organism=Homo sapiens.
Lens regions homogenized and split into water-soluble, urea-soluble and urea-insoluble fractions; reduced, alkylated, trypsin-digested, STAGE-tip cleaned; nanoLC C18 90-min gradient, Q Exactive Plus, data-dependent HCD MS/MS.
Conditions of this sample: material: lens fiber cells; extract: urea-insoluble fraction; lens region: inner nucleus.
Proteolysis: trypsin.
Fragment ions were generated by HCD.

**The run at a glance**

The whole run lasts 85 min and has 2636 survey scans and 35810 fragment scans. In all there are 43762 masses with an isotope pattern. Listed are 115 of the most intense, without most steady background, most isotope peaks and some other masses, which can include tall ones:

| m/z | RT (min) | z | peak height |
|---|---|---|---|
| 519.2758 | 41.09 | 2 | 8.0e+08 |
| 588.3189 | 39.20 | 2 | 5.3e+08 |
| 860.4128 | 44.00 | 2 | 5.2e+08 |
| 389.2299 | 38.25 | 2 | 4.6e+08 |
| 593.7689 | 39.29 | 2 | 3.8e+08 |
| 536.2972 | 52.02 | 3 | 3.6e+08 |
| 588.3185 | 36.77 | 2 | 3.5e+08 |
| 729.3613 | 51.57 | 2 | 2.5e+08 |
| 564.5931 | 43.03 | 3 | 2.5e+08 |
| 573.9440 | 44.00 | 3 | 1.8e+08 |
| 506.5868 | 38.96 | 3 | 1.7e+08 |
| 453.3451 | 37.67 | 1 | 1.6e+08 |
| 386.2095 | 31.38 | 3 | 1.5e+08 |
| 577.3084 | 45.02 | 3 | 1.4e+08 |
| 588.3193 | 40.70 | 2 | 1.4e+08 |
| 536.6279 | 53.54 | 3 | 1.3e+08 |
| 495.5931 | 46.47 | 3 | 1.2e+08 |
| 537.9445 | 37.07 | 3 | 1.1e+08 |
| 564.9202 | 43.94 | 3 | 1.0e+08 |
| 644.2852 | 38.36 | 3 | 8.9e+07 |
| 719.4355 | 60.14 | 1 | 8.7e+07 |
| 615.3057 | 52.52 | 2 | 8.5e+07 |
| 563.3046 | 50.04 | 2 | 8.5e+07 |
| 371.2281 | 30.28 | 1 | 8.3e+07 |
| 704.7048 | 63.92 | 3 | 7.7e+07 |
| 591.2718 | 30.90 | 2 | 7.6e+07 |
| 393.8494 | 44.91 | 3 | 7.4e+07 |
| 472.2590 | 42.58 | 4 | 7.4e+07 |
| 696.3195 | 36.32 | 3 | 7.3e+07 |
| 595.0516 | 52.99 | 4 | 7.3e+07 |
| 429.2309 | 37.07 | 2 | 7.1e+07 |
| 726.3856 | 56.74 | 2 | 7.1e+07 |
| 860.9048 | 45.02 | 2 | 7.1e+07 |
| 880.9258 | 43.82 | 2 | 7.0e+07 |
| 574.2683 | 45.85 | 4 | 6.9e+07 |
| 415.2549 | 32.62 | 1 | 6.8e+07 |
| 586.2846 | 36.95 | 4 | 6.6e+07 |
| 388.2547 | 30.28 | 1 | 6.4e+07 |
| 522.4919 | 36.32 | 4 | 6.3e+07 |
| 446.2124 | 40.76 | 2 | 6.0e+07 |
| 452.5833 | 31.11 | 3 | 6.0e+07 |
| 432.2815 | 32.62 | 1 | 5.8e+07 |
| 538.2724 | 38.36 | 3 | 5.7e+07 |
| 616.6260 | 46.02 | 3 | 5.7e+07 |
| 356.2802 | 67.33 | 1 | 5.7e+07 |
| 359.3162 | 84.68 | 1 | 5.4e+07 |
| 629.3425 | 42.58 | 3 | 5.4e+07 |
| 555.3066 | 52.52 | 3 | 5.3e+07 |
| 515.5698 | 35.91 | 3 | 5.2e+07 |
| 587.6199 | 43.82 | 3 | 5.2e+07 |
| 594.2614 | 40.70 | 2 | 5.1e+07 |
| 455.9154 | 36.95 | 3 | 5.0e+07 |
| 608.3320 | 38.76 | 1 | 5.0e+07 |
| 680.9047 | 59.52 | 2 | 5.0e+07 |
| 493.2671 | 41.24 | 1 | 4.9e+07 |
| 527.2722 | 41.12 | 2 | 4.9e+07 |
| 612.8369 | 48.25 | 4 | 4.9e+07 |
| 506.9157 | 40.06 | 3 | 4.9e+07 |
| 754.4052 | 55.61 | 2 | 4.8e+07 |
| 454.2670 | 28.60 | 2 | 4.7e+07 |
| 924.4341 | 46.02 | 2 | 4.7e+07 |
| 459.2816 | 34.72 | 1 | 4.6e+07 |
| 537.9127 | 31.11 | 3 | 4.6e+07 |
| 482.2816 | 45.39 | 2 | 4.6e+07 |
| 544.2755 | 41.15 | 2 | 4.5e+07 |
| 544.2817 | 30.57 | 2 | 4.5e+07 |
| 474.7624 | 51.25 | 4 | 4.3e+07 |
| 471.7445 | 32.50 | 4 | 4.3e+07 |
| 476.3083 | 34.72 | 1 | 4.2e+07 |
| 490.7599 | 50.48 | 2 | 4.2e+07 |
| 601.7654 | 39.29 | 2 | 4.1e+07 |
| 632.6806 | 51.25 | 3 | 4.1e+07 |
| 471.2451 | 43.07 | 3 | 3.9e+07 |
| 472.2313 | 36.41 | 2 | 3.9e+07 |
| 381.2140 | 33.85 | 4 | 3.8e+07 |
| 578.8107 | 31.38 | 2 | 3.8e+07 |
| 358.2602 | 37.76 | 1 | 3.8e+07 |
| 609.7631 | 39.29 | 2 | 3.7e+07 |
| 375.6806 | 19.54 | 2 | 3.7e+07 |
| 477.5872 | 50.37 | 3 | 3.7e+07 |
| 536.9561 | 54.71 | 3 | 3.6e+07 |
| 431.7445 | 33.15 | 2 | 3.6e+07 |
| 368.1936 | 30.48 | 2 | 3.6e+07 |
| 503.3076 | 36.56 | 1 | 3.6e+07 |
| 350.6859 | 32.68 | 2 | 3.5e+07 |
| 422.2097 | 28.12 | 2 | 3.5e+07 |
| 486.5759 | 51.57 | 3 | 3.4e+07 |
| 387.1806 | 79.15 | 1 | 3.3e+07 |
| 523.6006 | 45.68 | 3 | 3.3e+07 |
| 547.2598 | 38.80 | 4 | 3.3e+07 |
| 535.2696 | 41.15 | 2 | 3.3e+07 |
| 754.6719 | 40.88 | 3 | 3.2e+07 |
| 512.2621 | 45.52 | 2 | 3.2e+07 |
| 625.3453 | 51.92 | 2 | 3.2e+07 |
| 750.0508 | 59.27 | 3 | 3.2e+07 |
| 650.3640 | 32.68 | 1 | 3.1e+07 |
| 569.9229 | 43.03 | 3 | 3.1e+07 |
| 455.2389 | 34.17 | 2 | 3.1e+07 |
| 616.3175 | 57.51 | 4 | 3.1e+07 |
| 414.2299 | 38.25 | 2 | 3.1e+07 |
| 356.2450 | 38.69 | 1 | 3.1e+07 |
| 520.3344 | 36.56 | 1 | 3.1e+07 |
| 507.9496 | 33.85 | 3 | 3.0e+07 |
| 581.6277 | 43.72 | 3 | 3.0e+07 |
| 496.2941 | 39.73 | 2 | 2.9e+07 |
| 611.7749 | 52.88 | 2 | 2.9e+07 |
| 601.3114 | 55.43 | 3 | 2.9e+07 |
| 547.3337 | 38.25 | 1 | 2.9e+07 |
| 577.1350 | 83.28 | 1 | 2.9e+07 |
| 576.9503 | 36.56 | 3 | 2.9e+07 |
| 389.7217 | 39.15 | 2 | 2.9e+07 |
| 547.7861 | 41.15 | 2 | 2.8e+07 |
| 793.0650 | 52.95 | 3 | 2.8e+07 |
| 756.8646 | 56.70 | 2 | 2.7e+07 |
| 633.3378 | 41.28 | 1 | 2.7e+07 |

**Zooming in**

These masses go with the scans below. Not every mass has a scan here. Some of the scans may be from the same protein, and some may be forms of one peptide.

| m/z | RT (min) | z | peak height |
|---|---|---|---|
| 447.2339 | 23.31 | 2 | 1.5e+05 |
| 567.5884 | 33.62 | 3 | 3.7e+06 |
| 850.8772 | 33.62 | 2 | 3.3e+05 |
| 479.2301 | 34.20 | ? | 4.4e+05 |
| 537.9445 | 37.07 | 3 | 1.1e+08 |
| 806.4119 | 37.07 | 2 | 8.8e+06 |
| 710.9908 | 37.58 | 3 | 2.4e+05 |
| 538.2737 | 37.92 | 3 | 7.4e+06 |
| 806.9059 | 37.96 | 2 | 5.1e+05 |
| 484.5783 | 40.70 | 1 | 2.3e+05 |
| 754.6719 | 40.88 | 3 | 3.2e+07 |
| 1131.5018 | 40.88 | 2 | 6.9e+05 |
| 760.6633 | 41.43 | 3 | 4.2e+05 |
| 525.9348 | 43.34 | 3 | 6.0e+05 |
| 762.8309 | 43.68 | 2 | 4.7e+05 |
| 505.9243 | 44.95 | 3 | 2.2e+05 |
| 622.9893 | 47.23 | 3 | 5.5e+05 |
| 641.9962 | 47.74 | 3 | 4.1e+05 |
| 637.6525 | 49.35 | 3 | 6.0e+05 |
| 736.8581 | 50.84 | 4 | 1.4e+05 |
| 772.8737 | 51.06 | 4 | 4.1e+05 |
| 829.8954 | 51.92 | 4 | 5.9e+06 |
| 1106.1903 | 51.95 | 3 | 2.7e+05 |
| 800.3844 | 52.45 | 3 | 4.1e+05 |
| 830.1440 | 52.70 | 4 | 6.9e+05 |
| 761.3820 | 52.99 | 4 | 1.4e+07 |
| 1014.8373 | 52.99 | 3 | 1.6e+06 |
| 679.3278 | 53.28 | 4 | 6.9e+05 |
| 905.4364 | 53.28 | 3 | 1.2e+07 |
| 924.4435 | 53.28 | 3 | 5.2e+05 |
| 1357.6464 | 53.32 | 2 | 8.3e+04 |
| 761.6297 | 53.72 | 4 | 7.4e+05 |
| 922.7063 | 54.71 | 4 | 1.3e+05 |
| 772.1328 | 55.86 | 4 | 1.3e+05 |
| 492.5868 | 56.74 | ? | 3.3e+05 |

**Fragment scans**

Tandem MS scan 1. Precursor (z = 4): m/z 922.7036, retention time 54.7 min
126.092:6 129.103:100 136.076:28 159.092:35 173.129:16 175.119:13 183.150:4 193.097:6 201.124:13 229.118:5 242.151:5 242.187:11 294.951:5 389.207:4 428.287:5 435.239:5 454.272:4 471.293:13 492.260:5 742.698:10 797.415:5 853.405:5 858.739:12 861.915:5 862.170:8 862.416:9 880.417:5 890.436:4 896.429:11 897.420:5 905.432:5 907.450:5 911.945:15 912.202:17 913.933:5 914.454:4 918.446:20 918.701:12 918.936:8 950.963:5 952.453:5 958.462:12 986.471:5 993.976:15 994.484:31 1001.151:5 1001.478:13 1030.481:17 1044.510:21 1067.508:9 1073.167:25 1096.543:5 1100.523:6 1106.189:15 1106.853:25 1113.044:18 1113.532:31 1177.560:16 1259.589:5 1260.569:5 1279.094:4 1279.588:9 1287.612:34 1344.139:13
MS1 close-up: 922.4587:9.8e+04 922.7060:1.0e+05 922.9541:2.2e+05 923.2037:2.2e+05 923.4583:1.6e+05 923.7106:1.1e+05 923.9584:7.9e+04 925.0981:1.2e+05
Assignment: SLK[Carbamyl]VESGAWIGYEHTSFC[Carbamidomethyl]GQQFILERGEYPR (medium); else [Carbamyl]-SLKVESGAWIGYEHTSFC[Carbamidomethyl]GQQFILERGEYPR (very low)
The peaks do not settle the modification site.
Protein: Beta-crystallin A3 (CRYBA1, P05813)
Assignments (top candidate): 136.076 imm(Y), 159.092 imm(W), 173.129 a2, 175.119 y1, 201.124 b2, 229.118 VE internal, 389.207 y6²⁺, 435.239 y3, 454.272 b4-NH3, 471.293 b4, 492.260 b9-H2O²⁺, 797.415 b8-H2O, 858.739 y21³⁺, 890.436 b23³⁺, 896.429 y22³⁺, 918.446 precursor-NH3⁴⁺, 918.701 precursor-NH3⁴⁺ isotope, 958.462 y23³⁺, 993.976 y16²⁺, 994.484 y16²⁺ isotope, 1001.151 y25³⁺, 1001.478 y25³⁺ isotope, 1044.510 y17²⁺, 1073.167 y27³⁺, 1106.189 y28³⁺, 1113.044 y18²⁺, 1177.560 y19²⁺, 1279.094 y21-NH3²⁺, 1279.588 y21-NH3²⁺ isotope, 1287.612 y21²⁺, 1344.139 y22²⁺

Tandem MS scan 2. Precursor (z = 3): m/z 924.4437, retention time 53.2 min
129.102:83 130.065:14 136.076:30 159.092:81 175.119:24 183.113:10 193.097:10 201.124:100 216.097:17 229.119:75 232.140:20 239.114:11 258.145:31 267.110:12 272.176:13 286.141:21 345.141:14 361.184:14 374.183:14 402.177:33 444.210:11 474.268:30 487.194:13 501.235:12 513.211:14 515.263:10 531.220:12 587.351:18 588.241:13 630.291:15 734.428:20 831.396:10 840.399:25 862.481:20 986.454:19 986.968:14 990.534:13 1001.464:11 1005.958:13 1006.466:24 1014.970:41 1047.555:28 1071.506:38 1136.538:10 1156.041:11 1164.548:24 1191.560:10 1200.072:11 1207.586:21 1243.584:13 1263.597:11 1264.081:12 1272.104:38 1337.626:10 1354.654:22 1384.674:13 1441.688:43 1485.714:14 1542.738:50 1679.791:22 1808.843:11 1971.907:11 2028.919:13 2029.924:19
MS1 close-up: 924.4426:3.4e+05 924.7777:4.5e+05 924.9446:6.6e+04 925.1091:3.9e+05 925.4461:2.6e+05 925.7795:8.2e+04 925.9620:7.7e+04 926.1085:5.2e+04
Assignment: VESGAWIGYEHTSFC[Carbamidomethyl]GQQFILE[Carbamidomethyl]R (medium)
Protein: Beta-crystallin A3 (CRYBA1, P05813), if the peptide is right
Assignments: 136.076 imm(Y), 159.092 imm(W), 175.119 y1, 201.124 a2, 216.097 SGA internal, 229.119 b2, 239.114 HT internal, 267.110 EH internal, 345.141 ESGA internal, 361.184 y2, 402.177 SGAW internal, 444.210 b5, 474.268 y3, 487.194 GYEH internal, 531.220 YEHT internal, 587.351 y4, 630.291 b6, 734.428 y5, 831.396 y13-H2O²⁺, 840.399 y13²⁺, 862.481 y6, 986.454 y15²⁺, 990.534 y7, 1005.958 y16-H2O²⁺, 1006.466 y16-NH3²⁺, 1014.970 y16²⁺, 1047.555 y8, 1071.506 y17²⁺, 1156.041 y18-NH3²⁺, 1164.548 y18²⁺, 1191.560 y19-NH3²⁺, 1200.072 y19²⁺, 1207.586 y9, 1263.597 y21-NH3²⁺, 1272.104 y21²⁺, 1337.626 y10-NH3, 1354.654 y10, 1441.688 y11, 1542.738 y12, 1679.791 y13, 1808.843 y14, 1971.907 y15, 2028.919 y16, 2029.924 y16 isotope

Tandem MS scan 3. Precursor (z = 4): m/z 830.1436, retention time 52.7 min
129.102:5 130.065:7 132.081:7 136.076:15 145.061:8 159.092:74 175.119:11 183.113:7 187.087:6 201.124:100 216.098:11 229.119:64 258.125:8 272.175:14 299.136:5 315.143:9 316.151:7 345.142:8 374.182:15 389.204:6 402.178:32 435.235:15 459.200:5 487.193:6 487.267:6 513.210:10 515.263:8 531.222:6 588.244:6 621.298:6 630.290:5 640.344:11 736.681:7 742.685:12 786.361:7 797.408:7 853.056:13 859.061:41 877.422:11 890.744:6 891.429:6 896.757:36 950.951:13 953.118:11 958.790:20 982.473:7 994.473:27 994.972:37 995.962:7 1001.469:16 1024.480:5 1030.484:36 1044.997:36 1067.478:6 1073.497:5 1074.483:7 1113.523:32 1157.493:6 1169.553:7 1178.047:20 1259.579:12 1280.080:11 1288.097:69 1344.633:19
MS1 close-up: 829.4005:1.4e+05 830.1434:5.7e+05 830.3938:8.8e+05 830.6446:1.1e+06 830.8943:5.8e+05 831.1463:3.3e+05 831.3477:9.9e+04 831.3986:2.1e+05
Assignment: VESGAWIGYEHTSFC[Carbamidomethyl]GQQ[Deamidated]FILERGEYPR (low); else VESGAWIGYEHTSFC[Carbamidomethyl]GQ[Deamidated]QFILERGEYPR (low)
The peaks do not settle the modification site.
Protein: Beta-crystallin A3 (CRYBA1, P05813)
Assignments (top candidate): 136.076 imm(Y), 145.061 SG internal, 159.092 imm(W), 175.119 y1, 201.124 a2, 216.098 SGA internal, 229.119 b2, 258.125 AW internal, 272.175 y2, 315.143 GAW internal, 316.151 b3, 345.142 ESGA internal, 389.204 y6²⁺, 402.178 SGAW internal, 435.235 y3, 487.193 GYEH internal, 531.222 YEHT internal, 621.298 y5, 630.290 b6, 640.344 y10²⁺, 742.685 y18³⁺, 797.408 y13²⁺, 859.061 y21³⁺, 877.422 y14²⁺, 896.757 y22³⁺, 950.951 y15²⁺, 958.790 y23³⁺, 982.473 y24³⁺, 994.473 y16²⁺, 994.972 y16²⁺ isotope, 1001.469 y25³⁺, 1030.484 y26³⁺, 1044.997 y17²⁺, 1073.497 y27³⁺, 1074.483 b10-H2O, 1113.523 y18²⁺, 1178.047 y19²⁺, 1259.579 y20²⁺, 1288.097 y21²⁺, 1344.633 y22²⁺

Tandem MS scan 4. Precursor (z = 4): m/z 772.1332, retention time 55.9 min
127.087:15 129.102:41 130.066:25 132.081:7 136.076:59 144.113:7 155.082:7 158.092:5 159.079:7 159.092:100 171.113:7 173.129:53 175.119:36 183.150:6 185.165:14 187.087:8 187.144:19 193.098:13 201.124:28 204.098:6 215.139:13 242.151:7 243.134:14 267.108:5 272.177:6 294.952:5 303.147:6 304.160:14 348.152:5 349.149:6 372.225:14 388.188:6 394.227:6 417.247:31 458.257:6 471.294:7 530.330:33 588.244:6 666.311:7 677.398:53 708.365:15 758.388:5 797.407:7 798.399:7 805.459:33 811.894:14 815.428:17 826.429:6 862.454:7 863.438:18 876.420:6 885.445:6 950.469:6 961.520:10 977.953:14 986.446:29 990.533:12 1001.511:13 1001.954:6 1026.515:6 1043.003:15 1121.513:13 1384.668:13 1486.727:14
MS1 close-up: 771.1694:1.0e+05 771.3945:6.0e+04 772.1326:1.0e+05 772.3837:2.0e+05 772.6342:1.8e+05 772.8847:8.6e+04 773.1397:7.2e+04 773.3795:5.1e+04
Assignment: SLK[Carbamyl]VESGAWIGYEHTSFC[Carbamidomethyl]GQQFILER (fairly high)
Protein: Beta-crystallin A3 (CRYBA1, P05813)
Assignments: 136.076 imm(Y), 158.092 y1-NH3, 159.092 imm(W), 171.113 IG internal, 173.129 a2, 175.119 y1, 201.124 b2, 215.139 LE-CO internal, 243.134 LE internal, 267.108 EH internal, 304.160 y2, 372.225 b3, 394.227 y6-H2O²⁺, 417.247 y3, 458.257 y7-H2O²⁺, 471.294 b4, 530.330 y4, 677.398 y5, 797.407 b8-H2O, 798.399 b8-NH3, 805.459 y6, 811.894 y13²⁺, 815.428 b8, 876.420 y14²⁺, 977.953 y16-NH3²⁺, 986.446 y16²⁺, 990.533 y8, 1001.511 b9, 1043.003 y17²⁺, 1384.668 y11

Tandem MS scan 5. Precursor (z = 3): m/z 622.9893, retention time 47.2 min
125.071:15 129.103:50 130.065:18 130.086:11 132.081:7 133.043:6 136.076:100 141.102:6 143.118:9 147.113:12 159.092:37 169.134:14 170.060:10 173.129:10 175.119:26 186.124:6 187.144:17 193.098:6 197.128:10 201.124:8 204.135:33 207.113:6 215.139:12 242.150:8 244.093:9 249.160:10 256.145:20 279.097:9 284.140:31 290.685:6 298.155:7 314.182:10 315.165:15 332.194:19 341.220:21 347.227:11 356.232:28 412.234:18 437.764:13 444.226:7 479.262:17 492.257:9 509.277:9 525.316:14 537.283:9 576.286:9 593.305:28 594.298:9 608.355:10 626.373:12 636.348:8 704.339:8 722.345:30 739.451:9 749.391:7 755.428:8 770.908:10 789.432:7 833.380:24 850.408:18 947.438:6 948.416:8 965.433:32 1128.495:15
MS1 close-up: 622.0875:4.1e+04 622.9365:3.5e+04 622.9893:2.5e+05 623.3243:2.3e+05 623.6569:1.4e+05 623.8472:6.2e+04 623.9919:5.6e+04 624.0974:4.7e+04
Assignment: PWKITIYDQENFQGK (high)
Protein: Beta-crystallin A3 (CRYBA1, P05813)
Assignments: 129.103 y1-H2O, 130.086 y1-NH3, 136.076 imm(Y), 147.113 y1, 159.092 imm(W), 186.124 y2-H2O, 187.144 IT-CO internal, 197.128 IT-H2O internal, 204.135 y2, 215.139 IT internal, 244.093 DQ internal, 256.145 a2, 279.097 YD internal, 284.140 b2, 314.182 y3-H2O, 315.165 y3-NH3, 332.194 y3, 412.234 b3, 479.262 y4, 509.277 b8²⁺, 525.316 b4, 593.305 y5, 608.355 b5-H2O, 626.373 b5, 704.339 y6-H2O, 722.345 y6, 739.451 b6, 833.380 y7-NH3, 850.408 y7, 948.416 y8-NH3, 965.433 y8, 1128.495 y9

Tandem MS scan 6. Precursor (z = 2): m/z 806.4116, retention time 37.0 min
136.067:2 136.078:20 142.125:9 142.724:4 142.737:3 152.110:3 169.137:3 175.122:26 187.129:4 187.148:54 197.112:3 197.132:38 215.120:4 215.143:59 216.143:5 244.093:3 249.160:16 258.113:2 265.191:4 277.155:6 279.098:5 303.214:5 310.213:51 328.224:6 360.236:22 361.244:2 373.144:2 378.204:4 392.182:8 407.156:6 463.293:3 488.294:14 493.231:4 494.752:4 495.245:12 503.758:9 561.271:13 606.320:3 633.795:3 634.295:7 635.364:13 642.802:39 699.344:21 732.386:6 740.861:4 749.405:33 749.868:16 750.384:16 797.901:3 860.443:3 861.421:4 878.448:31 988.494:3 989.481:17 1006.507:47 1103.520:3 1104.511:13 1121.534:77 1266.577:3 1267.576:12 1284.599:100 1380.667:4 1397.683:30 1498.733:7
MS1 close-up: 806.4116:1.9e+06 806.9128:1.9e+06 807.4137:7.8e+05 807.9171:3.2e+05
Assignment: ITIYDQENFQGKR (high)
Protein: Beta-crystallin A3 (CRYBA1, P05813)
Assignments: 136.078 imm(Y), 244.093 DQ internal, 249.160 IY-CO internal, 277.155 IY internal, 279.098 YD internal, 303.214 y2, 310.213 b3-H2O, 328.224 b3, 360.236 y3, 378.204 TIY internal, 392.182 IYD internal, 407.156 YDQ internal, 488.294 y4, 493.231 TIYD internal, 494.752 y8-H2O²⁺, 495.245 y8-NH3²⁺, 503.758 y8²⁺, 561.271 y9²⁺, 606.320 b5, 633.795 y10-H2O²⁺, 634.295 y10-NH3²⁺, 635.364 y5, 642.802 y10²⁺, 699.344 y11²⁺, 732.386 y6-NH3, 740.861 y12-H2O²⁺, 749.405 y6, 749.868 y12²⁺, 797.901 precursor-NH3²⁺, 860.443 y7-H2O, 861.421 y7-NH3, 878.448 y7, 988.494 y8-H2O, 989.481 y8-NH3, 1006.507 y8, 1103.520 y9-H2O, 1104.511 y9-NH3, 1121.534 y9, 1266.577 y10-H2O, 1267.576 y10-NH3, 1284.599 y10, 1380.667 y11-NH3, 1397.683 y11, 1498.733 y12

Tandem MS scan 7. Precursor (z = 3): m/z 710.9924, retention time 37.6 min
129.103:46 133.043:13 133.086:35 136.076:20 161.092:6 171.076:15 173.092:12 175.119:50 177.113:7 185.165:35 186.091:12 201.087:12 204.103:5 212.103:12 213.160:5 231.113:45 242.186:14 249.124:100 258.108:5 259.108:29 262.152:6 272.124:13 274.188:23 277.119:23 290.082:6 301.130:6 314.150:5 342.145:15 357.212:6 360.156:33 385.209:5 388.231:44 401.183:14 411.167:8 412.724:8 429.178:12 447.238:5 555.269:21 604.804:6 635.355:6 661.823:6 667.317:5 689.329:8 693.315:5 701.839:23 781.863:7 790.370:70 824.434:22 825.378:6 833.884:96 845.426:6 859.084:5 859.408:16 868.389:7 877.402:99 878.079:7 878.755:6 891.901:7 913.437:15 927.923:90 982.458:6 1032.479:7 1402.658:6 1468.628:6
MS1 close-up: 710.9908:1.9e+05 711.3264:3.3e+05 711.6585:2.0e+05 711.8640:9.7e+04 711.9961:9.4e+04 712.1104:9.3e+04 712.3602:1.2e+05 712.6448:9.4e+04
Assignment: EFTSSC[Carbamidomethyl]PNVSERSFDNVR (high)
Protein: Beta-crystallin A3 (CRYBA1, P05813)
Assignments: 133.043 imm(C(cam)), 175.119 y1, 212.103 PN internal, 249.124 a2, 259.108 b2-H2O, 274.188 y2, 277.119 b2, 360.156 b3-H2O, 388.231 y3, 447.238 y7²⁺, 555.269 y9²⁺, 604.804 y10²⁺, 661.823 y11²⁺, 701.839 y12-NH3²⁺, 781.863 y13-NH3²⁺, 790.370 y13²⁺, 825.378 y14-NH3²⁺, 833.884 y14²⁺, 868.389 y15-H2O²⁺, 877.402 y15²⁺, 927.923 y16²⁺, 1402.658 y12-NH3

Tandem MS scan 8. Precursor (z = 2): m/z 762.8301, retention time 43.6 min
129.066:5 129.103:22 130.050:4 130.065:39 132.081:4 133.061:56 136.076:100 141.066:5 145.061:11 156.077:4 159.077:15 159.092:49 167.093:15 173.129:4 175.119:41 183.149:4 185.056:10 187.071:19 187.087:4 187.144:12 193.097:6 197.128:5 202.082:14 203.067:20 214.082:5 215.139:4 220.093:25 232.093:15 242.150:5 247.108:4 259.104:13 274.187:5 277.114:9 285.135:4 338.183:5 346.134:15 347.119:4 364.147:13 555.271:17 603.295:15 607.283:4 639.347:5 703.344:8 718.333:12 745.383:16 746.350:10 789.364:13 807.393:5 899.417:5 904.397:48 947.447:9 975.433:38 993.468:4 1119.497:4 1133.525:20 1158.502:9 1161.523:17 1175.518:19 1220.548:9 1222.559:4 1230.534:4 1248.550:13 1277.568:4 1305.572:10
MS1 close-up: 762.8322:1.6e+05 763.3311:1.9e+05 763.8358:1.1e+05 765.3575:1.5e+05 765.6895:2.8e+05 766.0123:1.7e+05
Assignment: GEYPRWDAWSGSN (high)
Protein: Beta-crystallin A3 (CRYBA1, P05813)
Assignments: 133.061 y1, 136.076 imm(Y), 145.061 SG internal, 159.077 a2, 159.092 imm(W), 187.071 b2, 202.082 y2-H2O, 203.067 y2-NH3, 214.082 SGS-H2O internal, 220.093 y2, 232.093 SGS internal, 259.104 y3-H2O, 277.114 y3, 346.134 y4-H2O, 347.119 y4-NH3, 364.147 y4, 555.271 PRWD internal, 603.295 b5, 789.364 b6, 904.397 b7, 975.433 b8, 1133.525 a9, 1158.502 y10-NH3, 1161.523 b9, 1175.518 y10, 1220.548 a10, 1230.534 b10-H2O, 1248.550 b10, 1277.568 a11, 1305.572 b11

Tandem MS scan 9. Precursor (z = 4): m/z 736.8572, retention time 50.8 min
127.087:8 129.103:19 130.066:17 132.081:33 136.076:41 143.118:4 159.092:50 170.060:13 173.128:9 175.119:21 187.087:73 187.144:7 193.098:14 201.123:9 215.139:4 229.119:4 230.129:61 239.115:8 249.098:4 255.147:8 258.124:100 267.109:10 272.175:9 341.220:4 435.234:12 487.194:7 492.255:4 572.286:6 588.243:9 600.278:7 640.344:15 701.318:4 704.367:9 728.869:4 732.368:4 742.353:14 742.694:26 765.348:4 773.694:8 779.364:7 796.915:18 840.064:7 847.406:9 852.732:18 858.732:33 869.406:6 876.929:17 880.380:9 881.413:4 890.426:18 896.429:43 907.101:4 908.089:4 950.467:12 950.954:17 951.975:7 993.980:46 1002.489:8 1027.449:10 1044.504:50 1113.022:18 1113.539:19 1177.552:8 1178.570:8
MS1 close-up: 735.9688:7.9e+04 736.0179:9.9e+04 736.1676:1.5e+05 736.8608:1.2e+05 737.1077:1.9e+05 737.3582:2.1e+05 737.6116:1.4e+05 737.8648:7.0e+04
Assignment: AWIGYEHTSFC[Carbamidomethyl]GQQFILERGEYPR (high)
Protein: Beta-crystallin A3 (CRYBA1, P05813)
Assignments: 136.076 imm(Y), 159.092 imm(W), 175.119 y1, 230.129 a2, 239.115 HT internal, 249.098 EH-H2O internal, 255.147 y2-NH3, 258.124 b2, 267.109 EH internal, 272.175 y2, 435.234 y3, 487.194 GYEH internal, 640.344 y10²⁺, 704.367 y11²⁺, 742.353 y18³⁺, 742.694 y18³⁺ isotope, 796.915 y13²⁺, 858.732 y21³⁺, 876.929 y14²⁺, 896.429 y22³⁺, 950.467 y15²⁺, 993.980 y16²⁺, 1044.504 y17²⁺, 1113.022 y18²⁺, 1177.552 y19²⁺

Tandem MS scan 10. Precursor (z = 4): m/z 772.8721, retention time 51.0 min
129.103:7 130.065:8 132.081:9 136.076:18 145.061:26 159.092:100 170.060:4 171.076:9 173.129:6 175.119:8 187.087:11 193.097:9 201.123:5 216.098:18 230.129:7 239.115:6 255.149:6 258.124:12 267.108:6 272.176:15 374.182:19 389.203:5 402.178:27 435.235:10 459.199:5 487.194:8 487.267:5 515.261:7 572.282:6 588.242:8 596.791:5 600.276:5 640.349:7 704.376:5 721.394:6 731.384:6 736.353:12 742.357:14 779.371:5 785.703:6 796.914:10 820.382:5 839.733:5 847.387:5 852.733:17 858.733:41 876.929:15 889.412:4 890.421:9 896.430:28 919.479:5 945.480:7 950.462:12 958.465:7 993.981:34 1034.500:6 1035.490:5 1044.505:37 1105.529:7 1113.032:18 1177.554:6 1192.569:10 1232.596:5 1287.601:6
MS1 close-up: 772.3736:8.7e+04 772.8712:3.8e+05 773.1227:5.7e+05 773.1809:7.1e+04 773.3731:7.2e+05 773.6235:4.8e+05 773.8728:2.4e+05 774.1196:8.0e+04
Compared with scan 9, the neutral mass is about 144.06 Da heavier. Recurring here: that scan's y15²⁺, y16²⁺, y17²⁺, y18²⁺, y18³⁺, y19²⁺, y21³⁺ and y22³⁺. Moved by the same mass: that scan's b2 to 402.178 (b4 here).
Assignment: SGAWIGYEHTSFC[Carbamidomethyl]GQQFILERGEYPR (high)
Protein: Beta-crystallin A3 (CRYBA1, P05813)
Assignments: 136.076 imm(Y), 145.061 b2, 159.092 imm(W), 175.119 y1, 216.098 b3, 230.129 AW-CO internal, 239.115 HT internal, 255.149 y2-NH3, 258.124 AW internal, 267.108 EH internal, 374.182 a4, 389.203 y6²⁺, 402.178 b4, 435.235 y3, 487.194 GYEH internal, 487.267 a5, 515.261 b5, 572.282 b6, 640.349 y10²⁺, 704.376 y11²⁺, 742.357 y18³⁺, 796.914 y13²⁺, 839.733 y20³⁺, 858.733 y21³⁺, 876.929 y14²⁺, 889.412 y7-NH3, 896.430 y22³⁺, 950.462 y15²⁺, 993.981 y16²⁺, 1035.490 y17-H2O²⁺, 1044.505 y17²⁺, 1113.032 y18²⁺, 1177.554 y19²⁺, 1287.601 y21²⁺

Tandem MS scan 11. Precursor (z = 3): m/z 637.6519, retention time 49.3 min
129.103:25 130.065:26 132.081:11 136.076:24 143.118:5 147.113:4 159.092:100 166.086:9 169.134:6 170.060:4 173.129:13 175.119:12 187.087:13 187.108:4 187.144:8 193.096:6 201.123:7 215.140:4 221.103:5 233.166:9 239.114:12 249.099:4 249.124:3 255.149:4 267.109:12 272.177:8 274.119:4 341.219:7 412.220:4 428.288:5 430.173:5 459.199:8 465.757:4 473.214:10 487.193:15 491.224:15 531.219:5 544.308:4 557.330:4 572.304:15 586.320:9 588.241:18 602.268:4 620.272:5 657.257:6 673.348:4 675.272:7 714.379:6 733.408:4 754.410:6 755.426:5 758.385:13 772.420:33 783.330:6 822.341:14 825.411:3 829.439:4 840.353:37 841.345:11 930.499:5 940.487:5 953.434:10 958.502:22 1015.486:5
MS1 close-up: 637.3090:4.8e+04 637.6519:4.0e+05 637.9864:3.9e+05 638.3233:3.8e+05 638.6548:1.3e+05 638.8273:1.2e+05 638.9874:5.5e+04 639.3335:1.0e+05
Assignment: SLKVESGAWIGYEHTSF (high)
Protein: Beta-crystallin A3 (CRYBA1, P05813)
Assignments: 136.076 imm(Y), 159.092 imm(W), 166.086 y1, 173.129 a2, 201.123 b2, 221.103 HT-H2O internal, 239.114 HT internal, 249.099 EH-H2O internal, 267.109 EH internal, 428.288 b4, 430.173 YEH internal, 473.214 y4-H2O, 487.193 GYEH internal, 491.224 y4, 531.219 YEHT internal, 557.330 b5, 620.272 y5, 754.410 b8-H2O, 772.420 b8, 783.330 y6, 822.341 y7-H2O, 840.353 y7, 930.499 a9, 940.487 b9-H2O, 953.434 y8, 958.502 b9

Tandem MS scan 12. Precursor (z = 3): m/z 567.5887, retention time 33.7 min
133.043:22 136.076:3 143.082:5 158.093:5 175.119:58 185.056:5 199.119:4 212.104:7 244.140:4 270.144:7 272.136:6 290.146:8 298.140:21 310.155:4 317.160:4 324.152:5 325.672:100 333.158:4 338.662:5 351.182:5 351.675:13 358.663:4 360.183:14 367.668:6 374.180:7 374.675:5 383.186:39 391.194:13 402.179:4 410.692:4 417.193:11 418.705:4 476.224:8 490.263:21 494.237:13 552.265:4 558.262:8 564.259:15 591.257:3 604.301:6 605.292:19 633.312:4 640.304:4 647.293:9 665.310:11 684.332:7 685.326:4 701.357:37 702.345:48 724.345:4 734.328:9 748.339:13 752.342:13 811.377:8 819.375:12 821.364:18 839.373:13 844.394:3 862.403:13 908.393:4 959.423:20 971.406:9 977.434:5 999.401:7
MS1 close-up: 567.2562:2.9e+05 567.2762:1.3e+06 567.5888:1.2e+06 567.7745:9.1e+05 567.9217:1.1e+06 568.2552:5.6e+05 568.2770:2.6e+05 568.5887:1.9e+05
Assignment: RMEFTSSC[Carbamidomethyl]PN[Deamidated]VSER (fairly high); else RMEFTSSC[Carbamidomethyl]PNVSER via the M+1 peak (very low)
The extra dalton could be deamidation or an isotope peak.
Protein: Beta-crystallin A3 (CRYBA1, P05813)
Assignments (top candidate): 133.043 imm(C(cam)), 158.093 y1-NH3, 175.119 y1, 324.152 b5-H2O²⁺, 333.158 b5²⁺, 351.675 y6²⁺, 367.668 b6-H2O²⁺, 391.194 y3, 417.193 b3, 490.263 y4, 564.259 b4, 605.292 y5, 647.293 b5-H2O, 665.310 b5, 684.332 y6-H2O, 702.345 y6, 724.345 a6, 734.328 b6-H2O, 752.342 b6, 811.377 a7, 821.364 b7-H2O, 839.373 b7, 971.406 a8, 999.401 b8

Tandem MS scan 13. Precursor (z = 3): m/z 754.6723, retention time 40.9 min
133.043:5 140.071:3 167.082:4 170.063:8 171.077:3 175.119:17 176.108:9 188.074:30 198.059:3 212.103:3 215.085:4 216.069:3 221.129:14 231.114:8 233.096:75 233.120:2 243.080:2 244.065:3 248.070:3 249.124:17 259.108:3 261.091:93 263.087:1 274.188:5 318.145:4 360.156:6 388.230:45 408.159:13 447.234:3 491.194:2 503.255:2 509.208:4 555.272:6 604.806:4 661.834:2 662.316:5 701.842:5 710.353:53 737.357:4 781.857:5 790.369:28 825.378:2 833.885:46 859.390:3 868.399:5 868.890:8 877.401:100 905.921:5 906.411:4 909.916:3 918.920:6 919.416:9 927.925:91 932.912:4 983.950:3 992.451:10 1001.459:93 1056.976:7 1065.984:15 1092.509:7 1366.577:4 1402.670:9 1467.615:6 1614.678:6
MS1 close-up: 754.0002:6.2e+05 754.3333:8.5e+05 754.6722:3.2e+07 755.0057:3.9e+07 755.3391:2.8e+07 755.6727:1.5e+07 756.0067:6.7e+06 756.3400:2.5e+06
Against scan 7, the neutral mass is about 131.04 Da heavier. The peaks in common include that scan's y3, y7²⁺, y9²⁺, y10²⁺, y13²⁺, y14²⁺, y15²⁺ and y16²⁺. Moved by the same mass: that scan's b2 to 408.159 (b3 here).
Assignment: MEFTSSC[Carbamidomethyl]PNVSERSFDNVR (high)
Protein: Beta-crystallin A3 (CRYBA1, P05813)
Assignments: 133.043 imm(C(cam)), 175.119 y1, 212.103 PN internal, 221.129 FT-CO internal, 231.114 FT-H2O internal, 233.096 a2, 243.080 b2-H2O, 248.070 SC[Carbamidomethyl] internal, 249.124 FT internal, 261.091 b2, 274.188 y2, 388.230 y3, 408.159 b3, 447.234 y7²⁺, 491.194 b4-H2O, 503.255 y4, 509.208 b4, 555.272 y9²⁺, 604.806 y10²⁺, 701.842 y12-NH3²⁺, 710.353 y12²⁺, 737.357 y6, 781.857 y13-NH3²⁺, 790.369 y13²⁺, 825.378 y14-NH3²⁺, 833.885 y14²⁺, 868.399 y15-H2O²⁺, 868.890 y15-NH3²⁺, 877.401 y15²⁺, 918.920 y16-H2O²⁺, 919.416 y16-NH3²⁺, 927.925 y16²⁺, 992.451 y17-H2O²⁺, 1001.459 y17²⁺, 1056.976 y18-H2O²⁺, 1065.984 y18²⁺, 1092.509 y9-NH3, 1402.670 y12-NH3

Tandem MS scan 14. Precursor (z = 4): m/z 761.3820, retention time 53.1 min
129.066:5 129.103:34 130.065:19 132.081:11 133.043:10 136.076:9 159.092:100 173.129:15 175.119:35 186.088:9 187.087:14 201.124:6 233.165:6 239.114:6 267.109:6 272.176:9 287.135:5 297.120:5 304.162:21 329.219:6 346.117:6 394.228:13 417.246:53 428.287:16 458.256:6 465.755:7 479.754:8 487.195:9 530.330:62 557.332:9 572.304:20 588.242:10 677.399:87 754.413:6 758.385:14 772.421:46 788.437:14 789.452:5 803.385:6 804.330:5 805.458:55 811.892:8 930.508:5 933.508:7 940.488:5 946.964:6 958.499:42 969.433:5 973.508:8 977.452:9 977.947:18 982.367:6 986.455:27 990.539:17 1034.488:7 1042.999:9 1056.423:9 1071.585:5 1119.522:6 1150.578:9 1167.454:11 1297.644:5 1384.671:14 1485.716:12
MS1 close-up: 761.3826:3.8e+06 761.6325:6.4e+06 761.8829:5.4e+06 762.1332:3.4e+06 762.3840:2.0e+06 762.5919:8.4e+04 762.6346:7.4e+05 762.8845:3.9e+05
Compared with scan 4, the neutral mass is about 43.00 Da lighter. The peaks in common include that scan's y4, y5, y6, y8, y11, y13²⁺, y16²⁺ and y17²⁺. Shifted by that mass: that scan's b3 to 329.219, b4 to 428.287, b8 to 772.421, b9 to 958.499.
Assignment: SLKVESGAWIGYEHTSFC[Carbamidomethyl]GQQFILER (high)
Protein: Beta-crystallin A3 (CRYBA1, P05813)
Assignments: 129.066 GA internal, 133.043 imm(C(cam)), 136.076 imm(Y), 159.092 imm(W), 173.129 a2, 175.119 y1, 186.088 GQ internal, 201.124 b2, 239.114 HT internal, 267.109 EH internal, 287.135 y2-NH3, 304.162 y2, 329.219 b3, 346.117 C[Carbamidomethyl]GQ internal, 394.228 y6-H2O²⁺, 417.246 y3, 428.287 b4, 458.256 y7-H2O²⁺, 479.754 b9²⁺, 487.195 GYEH internal, 530.330 y4, 557.332 b5, 677.399 y5, 754.413 b8-H2O, 772.421 b8, 788.437 y6-NH3, 803.385 y13-NH3²⁺, 805.458 y6, 811.892 y13²⁺, 930.508 a9, 933.508 y7, 940.488 b9-H2O, 946.964 b17²⁺, 958.499 b9, 973.508 y8-NH3, 977.452 y16-H2O²⁺, 977.947 y16-NH3²⁺, 986.455 y16²⁺, 990.539 y8, 1034.488 y17-NH3²⁺, 1042.999 y17²⁺, 1071.585 b10, 1119.522 b20²⁺, 1150.578 y9, 1297.644 y10, 1384.671 y11, 1485.716 y12

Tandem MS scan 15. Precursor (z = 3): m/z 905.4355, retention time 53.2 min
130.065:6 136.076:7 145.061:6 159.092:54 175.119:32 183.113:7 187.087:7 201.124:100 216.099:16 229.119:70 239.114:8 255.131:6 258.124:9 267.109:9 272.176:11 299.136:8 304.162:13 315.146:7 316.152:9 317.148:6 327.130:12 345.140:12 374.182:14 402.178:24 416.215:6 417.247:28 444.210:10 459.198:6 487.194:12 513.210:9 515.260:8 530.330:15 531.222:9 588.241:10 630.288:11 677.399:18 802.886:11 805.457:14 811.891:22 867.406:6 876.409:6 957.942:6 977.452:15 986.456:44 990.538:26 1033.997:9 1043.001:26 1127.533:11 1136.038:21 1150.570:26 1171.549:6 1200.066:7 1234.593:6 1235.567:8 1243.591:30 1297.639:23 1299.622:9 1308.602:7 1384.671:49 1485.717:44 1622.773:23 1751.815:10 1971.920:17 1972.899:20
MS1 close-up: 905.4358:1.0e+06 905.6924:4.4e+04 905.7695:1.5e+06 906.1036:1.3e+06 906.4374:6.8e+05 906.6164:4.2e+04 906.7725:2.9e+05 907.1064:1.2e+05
Relative to scan 14, the neutral mass is about 328.21 Da lighter. Recurring here: scan 14's y8, y9, y10, y11, y12, y13²⁺, y16²⁺ and y17²⁺. Shifted by that mass: scan 14's b5 to 229.119 (b2 here), b8 to 444.210 (b5 here), b9 to 630.288 (b6 here).
Assignment: VESGAWIGYEHTSFC[Carbamidomethyl]GQQFILER (high)
Protein: Beta-crystallin A3 (CRYBA1, P05813)
Assignments: 136.076 imm(Y), 145.061 SG internal, 159.092 imm(W), 175.119 y1, 201.124 a2, 216.099 SGA internal, 229.119 b2, 239.114 HT internal, 258.124 AW internal, 267.109 EH internal, 304.162 y2, 315.146 GAW internal, 316.152 b3, 345.140 ESGA internal, 402.178 SGAW internal, 416.215 a5, 417.247 y3, 444.210 b5, 487.194 GYEH internal, 530.330 y4, 531.222 YEHT internal, 630.288 b6, 677.399 y5, 802.886 y13-H2O²⁺, 805.457 y6, 811.891 y13²⁺, 867.406 y14-H2O²⁺, 876.409 y14²⁺, 957.942 y15²⁺, 977.452 y16-H2O²⁺, 986.456 y16²⁺, 990.538 y8, 1033.997 y17-H2O²⁺, 1043.001 y17²⁺, 1127.533 y18-NH3²⁺, 1136.038 y18²⁺, 1150.570 y9, 1171.549 y19²⁺, 1200.066 y20²⁺, 1243.591 y21²⁺, 1297.639 y10, 1384.671 y11, 1485.717 y12, 1622.773 y13, 1751.815 y14, 1971.920 y16

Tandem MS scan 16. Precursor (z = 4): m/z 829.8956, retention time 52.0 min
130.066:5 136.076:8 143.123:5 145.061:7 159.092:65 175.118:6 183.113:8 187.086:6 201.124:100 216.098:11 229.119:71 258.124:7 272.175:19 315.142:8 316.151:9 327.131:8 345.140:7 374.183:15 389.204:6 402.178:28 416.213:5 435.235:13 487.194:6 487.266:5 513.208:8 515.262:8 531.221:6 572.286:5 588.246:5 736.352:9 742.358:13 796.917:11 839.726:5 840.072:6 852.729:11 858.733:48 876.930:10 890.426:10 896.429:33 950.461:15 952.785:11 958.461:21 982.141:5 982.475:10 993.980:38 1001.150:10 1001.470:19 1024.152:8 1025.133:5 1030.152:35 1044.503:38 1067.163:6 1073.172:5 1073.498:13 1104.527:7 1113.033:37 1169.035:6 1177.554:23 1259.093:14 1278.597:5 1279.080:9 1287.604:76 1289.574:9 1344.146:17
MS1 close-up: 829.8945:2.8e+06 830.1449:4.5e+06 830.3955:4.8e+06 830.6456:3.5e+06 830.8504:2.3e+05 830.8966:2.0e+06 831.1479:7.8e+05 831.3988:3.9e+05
Compared with scan 10, this peptide measures about 228.09 Da heavier. Shared peaks include that scan's y17²⁺, y18²⁺, y18³⁺, y19²⁺, y20³⁺, y21²⁺, y21³⁺ and y22³⁺.
Assignment: VESGAWIGYEHTSFC[Carbamidomethyl]GQQFILERGEYPR (high)
Protein: Beta-crystallin A3 (CRYBA1, P05813)
Assignments: 136.076 imm(Y), 145.061 SG internal, 159.092 imm(W), 175.118 y1, 201.124 a2, 216.098 SGA internal, 229.119 b2, 258.124 AW internal, 272.175 y2, 316.151 b3, 345.140 ESGA internal, 389.204 y6²⁺, 402.178 SGAW internal, 435.235 y3, 487.194 GYEH internal, 531.221 YEHT internal, 742.358 y18³⁺, 796.917 y13²⁺, 839.726 y20³⁺, 858.733 y21³⁺, 876.930 y14²⁺, 896.429 y22³⁺, 950.461 y15²⁺, 958.461 y23³⁺, 982.141 y24³⁺, 982.475 y24³⁺ isotope, 993.980 y16²⁺, 1001.150 y25³⁺, 1030.152 y26³⁺, 1044.503 y17²⁺, 1073.172 y27³⁺, 1073.498 y27³⁺ isotope, 1104.527 y18-NH3²⁺, 1113.033 y18²⁺, 1169.035 y19-NH3²⁺, 1177.554 y19²⁺, 1259.093 y20²⁺, 1278.597 y21-H2O²⁺, 1279.080 y21-NH3²⁺, 1287.604 y21²⁺, 1344.146 y22²⁺

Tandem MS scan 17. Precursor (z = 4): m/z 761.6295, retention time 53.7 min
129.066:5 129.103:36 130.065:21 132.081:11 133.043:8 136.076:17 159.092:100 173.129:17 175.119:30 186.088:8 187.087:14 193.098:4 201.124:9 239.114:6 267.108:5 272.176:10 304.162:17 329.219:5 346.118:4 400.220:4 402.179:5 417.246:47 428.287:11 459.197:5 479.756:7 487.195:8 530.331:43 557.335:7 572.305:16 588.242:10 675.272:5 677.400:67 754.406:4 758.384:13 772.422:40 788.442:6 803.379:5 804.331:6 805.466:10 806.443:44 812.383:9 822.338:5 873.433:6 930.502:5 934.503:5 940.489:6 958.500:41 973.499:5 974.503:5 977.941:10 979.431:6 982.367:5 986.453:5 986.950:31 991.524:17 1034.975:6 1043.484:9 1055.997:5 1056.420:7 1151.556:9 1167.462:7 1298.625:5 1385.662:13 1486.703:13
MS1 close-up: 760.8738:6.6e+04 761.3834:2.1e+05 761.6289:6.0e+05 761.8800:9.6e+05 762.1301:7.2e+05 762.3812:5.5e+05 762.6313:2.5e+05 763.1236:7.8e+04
Compared with scan 14, the neutral mass is about 0.99 Da heavier. Shared peaks include scan 14's b8, b9, b9²⁺, y1, y2, y3, y4 and y5. Moved by the same mass: scan 14's y6 to 806.443, y7 to 934.503, y8 to 991.524, y9 to 1151.556, y10 to 1298.625.
Assignment: SLKVESGAWIGYEHTSFC[Carbamidomethyl]GQQ[Deamidated]FILER (medium); else SLKVESGAWIGYEHTSFC[Carbamidomethyl]GQ[Deamidated]QFILER (very low)
The peaks do not settle the modification site.
Protein: Beta-crystallin A3 (CRYBA1, P05813)
Assignments (top candidate): 129.066 GA internal, 133.043 imm(C(cam)), 136.076 imm(Y), 159.092 imm(W), 173.129 a2, 175.119 y1, 186.088 GQ internal, 201.124 b2, 239.114 HT internal, 267.108 EH internal, 304.162 y2, 329.219 b3, 346.118 C[Carbamidomethyl]GQ internal, 400.220 y3-NH3, 402.179 SGAW internal, 417.246 y3, 428.287 b4, 479.756 b9²⁺, 487.195 GYEH internal, 530.331 y4, 557.335 b5, 677.400 y5, 754.406 b8-H2O, 772.422 b8, 803.379 y13-H2O²⁺, 806.443 y6, 812.383 y13²⁺, 873.433 b16²⁺, 930.502 a9, 934.503 y7, 940.489 b9-H2O, 958.500 b9, 974.503 y8-NH3, 977.941 y16-H2O²⁺, 986.950 y16²⁺, 991.524 y8, 1034.975 y17-NH3²⁺, 1043.484 y17²⁺, 1151.556 y9, 1298.625 y10, 1385.662 y11, 1486.703 y12

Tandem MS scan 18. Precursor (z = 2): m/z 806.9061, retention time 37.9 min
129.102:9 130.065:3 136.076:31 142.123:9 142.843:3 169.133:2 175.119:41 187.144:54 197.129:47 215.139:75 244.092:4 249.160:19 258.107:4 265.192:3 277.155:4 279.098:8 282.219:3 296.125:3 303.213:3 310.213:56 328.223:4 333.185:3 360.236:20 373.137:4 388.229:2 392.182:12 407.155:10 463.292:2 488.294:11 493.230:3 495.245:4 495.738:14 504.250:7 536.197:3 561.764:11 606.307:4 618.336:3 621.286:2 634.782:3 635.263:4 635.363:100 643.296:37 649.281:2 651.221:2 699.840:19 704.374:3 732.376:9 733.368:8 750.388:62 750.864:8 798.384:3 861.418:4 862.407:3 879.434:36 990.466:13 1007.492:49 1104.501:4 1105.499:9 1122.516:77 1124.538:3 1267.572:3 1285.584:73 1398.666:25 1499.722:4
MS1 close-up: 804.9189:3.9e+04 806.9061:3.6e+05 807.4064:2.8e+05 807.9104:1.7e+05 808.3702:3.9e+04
Compared with scan 6, this peptide measures about 0.99 Da heavier. Recurring here: that scan's b3, y2, y3, y4 and y5. Moved by the same mass, divided by the ion's charge: scan 6's y6 to 750.388, y7 to 879.434, y8 to 1007.492, y8²⁺ to 504.250, y9 to 1122.516.
Assignment: ITIYDQEN[Deamidated]FQGKR (high)
Protein: Beta-crystallin A3 (CRYBA1, P05813)
Assignments: 136.076 imm(Y), 175.119 y1, 187.144 a2, 197.129 b2-H2O, 215.139 b2, 244.092 DQ internal, 249.160 IY-CO internal, 258.107 QE internal, 277.155 IY internal, 279.098 YD internal, 303.213 y2, 310.213 b3-H2O, 328.223 b3, 360.236 y3, 373.137 DQE internal, 392.182 IYD internal, 407.155 YDQ internal, 488.294 y4, 493.230 TIYD internal, 495.245 y8-H2O²⁺, 495.738 y8-NH3²⁺, 504.250 y8²⁺, 536.197 YDQE internal, 561.764 y9²⁺, 618.336 y5-NH3, 634.782 y10-NH3²⁺, 635.363 y5, 643.296 y10²⁺, 699.840 y11²⁺, 733.368 y6-NH3, 750.388 y6, 798.384 precursor-NH3²⁺, 861.418 y7-H2O, 862.407 y7-NH3, 879.434 y7, 990.466 y8-NH3, 1007.492 y8, 1104.501 y9-H2O, 1105.499 y9-NH3, 1122.516 y9, 1267.572 y10-H2O, 1285.584 y10, 1398.666 y11, 1499.722 y12

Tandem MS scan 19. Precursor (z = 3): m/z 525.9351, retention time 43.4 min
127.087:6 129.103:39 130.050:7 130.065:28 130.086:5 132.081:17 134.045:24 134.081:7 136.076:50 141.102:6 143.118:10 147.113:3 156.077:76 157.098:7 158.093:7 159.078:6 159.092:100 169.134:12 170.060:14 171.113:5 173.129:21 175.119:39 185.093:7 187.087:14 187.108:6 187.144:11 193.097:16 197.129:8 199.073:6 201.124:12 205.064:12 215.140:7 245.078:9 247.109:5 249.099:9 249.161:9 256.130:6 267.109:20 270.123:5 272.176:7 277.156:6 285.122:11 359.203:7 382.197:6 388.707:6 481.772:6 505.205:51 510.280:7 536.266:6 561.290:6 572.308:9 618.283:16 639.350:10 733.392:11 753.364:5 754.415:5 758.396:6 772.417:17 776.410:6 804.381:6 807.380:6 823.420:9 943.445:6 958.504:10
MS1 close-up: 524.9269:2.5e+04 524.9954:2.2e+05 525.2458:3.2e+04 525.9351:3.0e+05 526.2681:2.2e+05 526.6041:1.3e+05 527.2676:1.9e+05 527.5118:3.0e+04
Against scan 11, this peptide measures about 335.15 Da lighter. Shared peaks include scan 11's b2, b8 and b9. Moved by the same mass: that scan's y4 to 156.077 (y1 here), y5 to 285.122 (y2 here), y7 to 505.205 (y4 here), y8 to 618.283 (y5 here).
Assignment: SLKVESGAWIGYEH (fairly high)
Protein: Beta-crystallin A3 (CRYBA1, P05813)
Assignments: 136.076 imm(Y), 143.118 IG-CO internal, 156.077 y1, 159.092 imm(W), 171.113 IG internal, 173.129 a2, 201.124 b2, 267.109 y2-H2O, 285.122 y2, 505.205 y4, 618.283 y5, 754.415 b8-H2O, 772.417 b8, 804.381 y6, 958.504 b9

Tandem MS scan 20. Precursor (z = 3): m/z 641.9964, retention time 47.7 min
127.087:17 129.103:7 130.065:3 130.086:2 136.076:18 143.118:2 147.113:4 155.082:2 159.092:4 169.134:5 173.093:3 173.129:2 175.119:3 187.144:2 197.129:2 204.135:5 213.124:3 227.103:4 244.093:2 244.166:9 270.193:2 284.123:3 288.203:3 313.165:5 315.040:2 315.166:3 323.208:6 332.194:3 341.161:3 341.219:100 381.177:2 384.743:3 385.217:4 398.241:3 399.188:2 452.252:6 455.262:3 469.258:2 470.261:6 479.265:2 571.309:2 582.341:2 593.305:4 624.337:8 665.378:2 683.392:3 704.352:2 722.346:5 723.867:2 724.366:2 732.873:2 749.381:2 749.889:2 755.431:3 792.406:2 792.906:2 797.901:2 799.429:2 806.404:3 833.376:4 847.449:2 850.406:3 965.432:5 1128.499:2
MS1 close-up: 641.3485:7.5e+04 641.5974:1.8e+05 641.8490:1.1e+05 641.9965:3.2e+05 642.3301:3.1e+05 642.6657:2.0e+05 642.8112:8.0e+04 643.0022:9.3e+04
Compared with scan 5, the neutral mass is about 57.02 Da heavier. The peaks in common include that scan's y2, y3, y4, y5, y6, y7, y8 and y9. Shifted by that mass: scan 5's b2 to 341.161 (b3 here), b3 to 469.258 (b4 here), b4 to 582.341 (b5 here), b5 to 683.392 (b6 here).
Assignment: GPWKITIYDQENFQGK (high)
Protein: Beta-crystallin A3 (CRYBA1, P05813)
Assignments: 127.087 a2, 129.103 y1-H2O, 130.086 y1-NH3, 136.076 imm(Y), 147.113 y1, 155.082 b2, 159.092 imm(W), 204.135 y2, 313.165 a3, 315.166 y3-NH3, 332.194 y3, 341.161 b3, 469.258 b4, 479.265 y4, 582.341 b5, 593.305 y5, 665.378 b6-H2O, 683.392 b6, 722.346 y6, 792.406 y13²⁺, 792.906 y13²⁺ isotope, 833.376 y7-NH3, 850.406 y7, 965.432 y8, 1128.499 y9

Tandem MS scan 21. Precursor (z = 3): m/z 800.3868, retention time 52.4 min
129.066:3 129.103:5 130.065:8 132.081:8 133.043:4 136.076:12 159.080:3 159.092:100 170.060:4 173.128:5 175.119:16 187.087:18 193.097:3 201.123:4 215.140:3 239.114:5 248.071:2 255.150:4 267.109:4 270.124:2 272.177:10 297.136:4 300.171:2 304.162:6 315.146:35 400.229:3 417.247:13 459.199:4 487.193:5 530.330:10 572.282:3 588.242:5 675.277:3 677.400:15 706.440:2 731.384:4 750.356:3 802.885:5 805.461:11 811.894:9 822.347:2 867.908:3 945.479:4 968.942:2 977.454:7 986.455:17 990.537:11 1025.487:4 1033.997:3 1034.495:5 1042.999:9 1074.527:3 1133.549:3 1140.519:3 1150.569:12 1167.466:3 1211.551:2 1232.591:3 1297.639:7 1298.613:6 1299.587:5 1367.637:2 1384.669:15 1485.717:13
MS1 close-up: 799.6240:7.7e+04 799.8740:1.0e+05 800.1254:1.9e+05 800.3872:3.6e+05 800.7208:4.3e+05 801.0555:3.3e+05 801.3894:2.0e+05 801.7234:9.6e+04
Relative to scan 15, the neutral mass is about 315.15 Da lighter. Recurring here: that scan's y8, y9, y10, y11, y12, y13²⁺, y16²⁺ and y17²⁺. Moved by the same mass: scan 15's b5 to 129.066 (b2 here), b6 to 315.146 (b3 here).
Assignment: GAWIGYEHTSFC[Carbamidomethyl]GQQFILER (high)
Protein: Beta-crystallin A3 (CRYBA1, P05813)
Assignments: 129.066 b2, 133.043 imm(C(cam)), 136.076 imm(Y), 159.092 imm(W), 175.119 y1, 239.114 HT internal, 267.109 EH internal, 272.177 WI-CO internal, 297.136 b3-H2O, 300.171 WI internal, 304.162 y2, 315.146 b3, 417.247 y3, 487.193 GYEH internal, 530.330 y4, 677.400 y5, 802.885 y13-H2O²⁺, 805.461 y6, 811.894 y13²⁺, 867.908 y14-NH3²⁺, 977.454 y16-H2O²⁺, 986.455 y16²⁺, 990.537 y8, 1033.997 y17-H2O²⁺, 1034.495 y17-H2O²⁺ isotope, 1042.999 y17²⁺, 1133.549 y9-NH3, 1150.569 y9, 1297.639 y10, 1367.637 y11-NH3, 1384.669 y11, 1485.717 y12

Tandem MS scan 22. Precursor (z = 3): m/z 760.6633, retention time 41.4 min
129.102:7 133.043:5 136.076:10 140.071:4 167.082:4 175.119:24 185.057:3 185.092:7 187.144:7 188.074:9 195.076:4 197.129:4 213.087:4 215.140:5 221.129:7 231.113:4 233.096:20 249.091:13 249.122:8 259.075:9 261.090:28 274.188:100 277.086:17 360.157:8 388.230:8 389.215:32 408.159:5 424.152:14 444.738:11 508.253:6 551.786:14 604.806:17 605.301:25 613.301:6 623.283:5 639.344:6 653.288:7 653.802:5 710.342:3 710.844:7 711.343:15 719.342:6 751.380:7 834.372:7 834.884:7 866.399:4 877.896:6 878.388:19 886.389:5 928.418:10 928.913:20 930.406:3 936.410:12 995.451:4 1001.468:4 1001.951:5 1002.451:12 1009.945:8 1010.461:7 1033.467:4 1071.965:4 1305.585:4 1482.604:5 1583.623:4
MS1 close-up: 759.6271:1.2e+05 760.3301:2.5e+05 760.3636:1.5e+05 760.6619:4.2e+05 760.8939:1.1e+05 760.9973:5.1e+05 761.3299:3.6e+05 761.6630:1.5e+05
Relative to scan 7, this peptide measures about 149.01 Da heavier. Shared peaks include scan 7's y1 and y2. Moved by the same mass, divided by the ion's charge: scan 7's y16²⁺ to 1002.451 (y17²⁺ here).
Assignment: M[Oxidation]EFTSSC[Carbamidomethyl]PN[Deamidated]VSERSFDN[Deamidated]VR (fairly high); else M[Oxidation]EFTSSC[Carbamidomethyl]PNVSERSFDN[Deamidated]VR via the M+1 peak (very low)
The extra dalton could be deamidation or an isotope peak.
Protein: Beta-crystallin A3 (CRYBA1, P05813)
Assignments (top candidate): 133.043 imm(C(cam)), 175.119 y1, 213.087 b2-CH4SO, 249.091 a2, 259.075 b2-H2O, 274.188 y2, 277.086 b2, 360.157 b3-CH4SO, 389.215 y3, 424.152 b3, 605.301 y10²⁺, 653.802 y11-H2O²⁺, 711.343 y12²⁺, 834.884 y14²⁺, 878.388 y15²⁺, 928.913 y16²⁺, 1002.451 y17²⁺

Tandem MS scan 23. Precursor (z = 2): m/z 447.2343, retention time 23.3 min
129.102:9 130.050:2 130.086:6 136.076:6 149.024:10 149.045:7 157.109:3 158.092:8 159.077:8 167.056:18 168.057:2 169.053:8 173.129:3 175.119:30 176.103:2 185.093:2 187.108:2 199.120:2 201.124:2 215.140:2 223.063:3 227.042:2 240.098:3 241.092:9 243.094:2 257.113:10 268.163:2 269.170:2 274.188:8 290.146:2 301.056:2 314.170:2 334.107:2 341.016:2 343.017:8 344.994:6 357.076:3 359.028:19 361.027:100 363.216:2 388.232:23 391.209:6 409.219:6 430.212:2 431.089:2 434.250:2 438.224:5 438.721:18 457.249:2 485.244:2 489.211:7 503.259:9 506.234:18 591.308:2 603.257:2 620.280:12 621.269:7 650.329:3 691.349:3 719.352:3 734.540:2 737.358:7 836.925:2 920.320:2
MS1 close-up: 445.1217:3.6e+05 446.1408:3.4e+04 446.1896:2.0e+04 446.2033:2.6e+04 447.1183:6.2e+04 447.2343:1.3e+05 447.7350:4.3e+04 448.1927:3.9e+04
Relative to scan 7, this peptide measures about 1237.50 Da lighter. Shared peaks include that scan's y1, y2 and y3.
Assignment: RSFDNVR (high)
Protein: Beta-crystallin A3 (CRYBA1, P05813)
Assignments: 157.109 y1-H2O, 158.092 y1-NH3, 175.119 y1, 274.188 y2, 363.216 a3, 388.232 y3, 391.209 b3, 438.224 precursor-H2O²⁺, 438.721 precursor-NH3²⁺, 485.244 y4-H2O, 489.211 b4-NH3, 503.259 y4, 506.234 b4, 603.257 b5-NH3, 620.280 b5, 650.329 y5, 691.349 a6, 719.352 b6, 737.358 y6

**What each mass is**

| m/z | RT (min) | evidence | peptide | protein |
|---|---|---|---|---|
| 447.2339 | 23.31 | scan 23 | RSFDNVR | CRYBA1 |
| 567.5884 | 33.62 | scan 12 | RMEFTSSC[Carbamidomethyl]PN[Deamidated]VSER | CRYBA1 |
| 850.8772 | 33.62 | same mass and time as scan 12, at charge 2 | RMEFTSSC[Carbamidomethyl]PN[Deamidated]VSER | CRYBA1 |
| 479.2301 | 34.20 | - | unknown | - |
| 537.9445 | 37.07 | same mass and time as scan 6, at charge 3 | ITIYDQENFQGKR | CRYBA1 |
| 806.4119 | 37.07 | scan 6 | ITIYDQENFQGKR | CRYBA1 |
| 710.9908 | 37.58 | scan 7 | EFTSSC[Carbamidomethyl]PNVSERSFDNVR | CRYBA1 |
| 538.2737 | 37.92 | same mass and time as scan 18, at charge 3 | ITIYDQEN[Deamidated]FQGKR | CRYBA1 |
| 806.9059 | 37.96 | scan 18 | ITIYDQEN[Deamidated]FQGKR | CRYBA1 |
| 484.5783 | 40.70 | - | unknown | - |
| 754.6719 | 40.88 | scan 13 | MEFTSSC[Carbamidomethyl]PNVSERSFDNVR | CRYBA1 |
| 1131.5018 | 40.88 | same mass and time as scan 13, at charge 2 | MEFTSSC[Carbamidomethyl]PNVSERSFDNVR | CRYBA1 |
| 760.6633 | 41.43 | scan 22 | M[Oxidation]EFTSSC[Carbamidomethyl]PN[Deamidated]VSERSFDN[Deamidated]VR | CRYBA1 |
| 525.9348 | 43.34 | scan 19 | SLKVESGAWIGYEH | CRYBA1 |
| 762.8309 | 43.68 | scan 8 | GEYPRWDAWSGSN | CRYBA1 |
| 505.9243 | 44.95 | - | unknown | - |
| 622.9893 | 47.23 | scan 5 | PWKITIYDQENFQGK | CRYBA1 |
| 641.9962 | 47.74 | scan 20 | GPWKITIYDQENFQGK | CRYBA1 |
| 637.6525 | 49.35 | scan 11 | SLKVESGAWIGYEHTSF | CRYBA1 |
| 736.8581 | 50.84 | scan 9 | AWIGYEHTSFC[Carbamidomethyl]GQQFILERGEYPR | CRYBA1 |
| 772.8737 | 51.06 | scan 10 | SGAWIGYEHTSFC[Carbamidomethyl]GQQFILERGEYPR | CRYBA1 |
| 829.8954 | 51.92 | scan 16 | VESGAWIGYEHTSFC[Carbamidomethyl]GQQFILERGEYPR | CRYBA1 |
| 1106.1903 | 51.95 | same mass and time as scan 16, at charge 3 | VESGAWIGYEHTSFC[Carbamidomethyl]GQQFILERGEYPR | CRYBA1 |
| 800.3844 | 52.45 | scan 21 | GAWIGYEHTSFC[Carbamidomethyl]GQQFILER | CRYBA1 |
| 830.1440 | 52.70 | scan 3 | VESGAWIGYEHTSFC[Carbamidomethyl]GQQ[Deamidated]FILERGEYPR (site uncertain) | CRYBA1 |
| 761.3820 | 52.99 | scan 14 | SLKVESGAWIGYEHTSFC[Carbamidomethyl]GQQFILER | CRYBA1 |
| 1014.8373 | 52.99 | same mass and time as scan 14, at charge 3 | SLKVESGAWIGYEHTSFC[Carbamidomethyl]GQQFILER | CRYBA1 |
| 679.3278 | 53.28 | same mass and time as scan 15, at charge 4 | VESGAWIGYEHTSFC[Carbamidomethyl]GQQFILER | CRYBA1 |
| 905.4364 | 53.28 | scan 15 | VESGAWIGYEHTSFC[Carbamidomethyl]GQQFILER | CRYBA1 |
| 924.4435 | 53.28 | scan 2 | VESGAWIGYEHTSFC[Carbamidomethyl]GQQFILE[Carbamidomethyl]R (uncertain) | CRYBA1, if the peptide is right |
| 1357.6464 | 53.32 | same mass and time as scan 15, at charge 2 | VESGAWIGYEHTSFC[Carbamidomethyl]GQQFILER | CRYBA1 |
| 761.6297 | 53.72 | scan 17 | SLKVESGAWIGYEHTSFC[Carbamidomethyl]GQQ[Deamidated]FILER (site uncertain) | CRYBA1 |
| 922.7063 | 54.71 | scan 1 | SLK[Carbamyl]VESGAWIGYEHTSFC[Carbamidomethyl]GQQFILERGEYPR (site uncertain) | CRYBA1 |
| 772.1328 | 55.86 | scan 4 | SLK[Carbamyl]VESGAWIGYEHTSFC[Carbamidomethyl]GQQFILER | CRYBA1 |
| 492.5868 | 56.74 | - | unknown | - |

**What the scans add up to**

- Scans 1, 3, 4, 5, 6, 7, 8, 9, 10, 11, 12, 13, 14, 15, 16, 17, 18, 19, 20, 21, 22 and 23: 17 peptides of Beta-crystallin A3 (CRYBA1, P05813). These scans cover residues 29-103 of its 215 residues. Scan 2 may belong here too.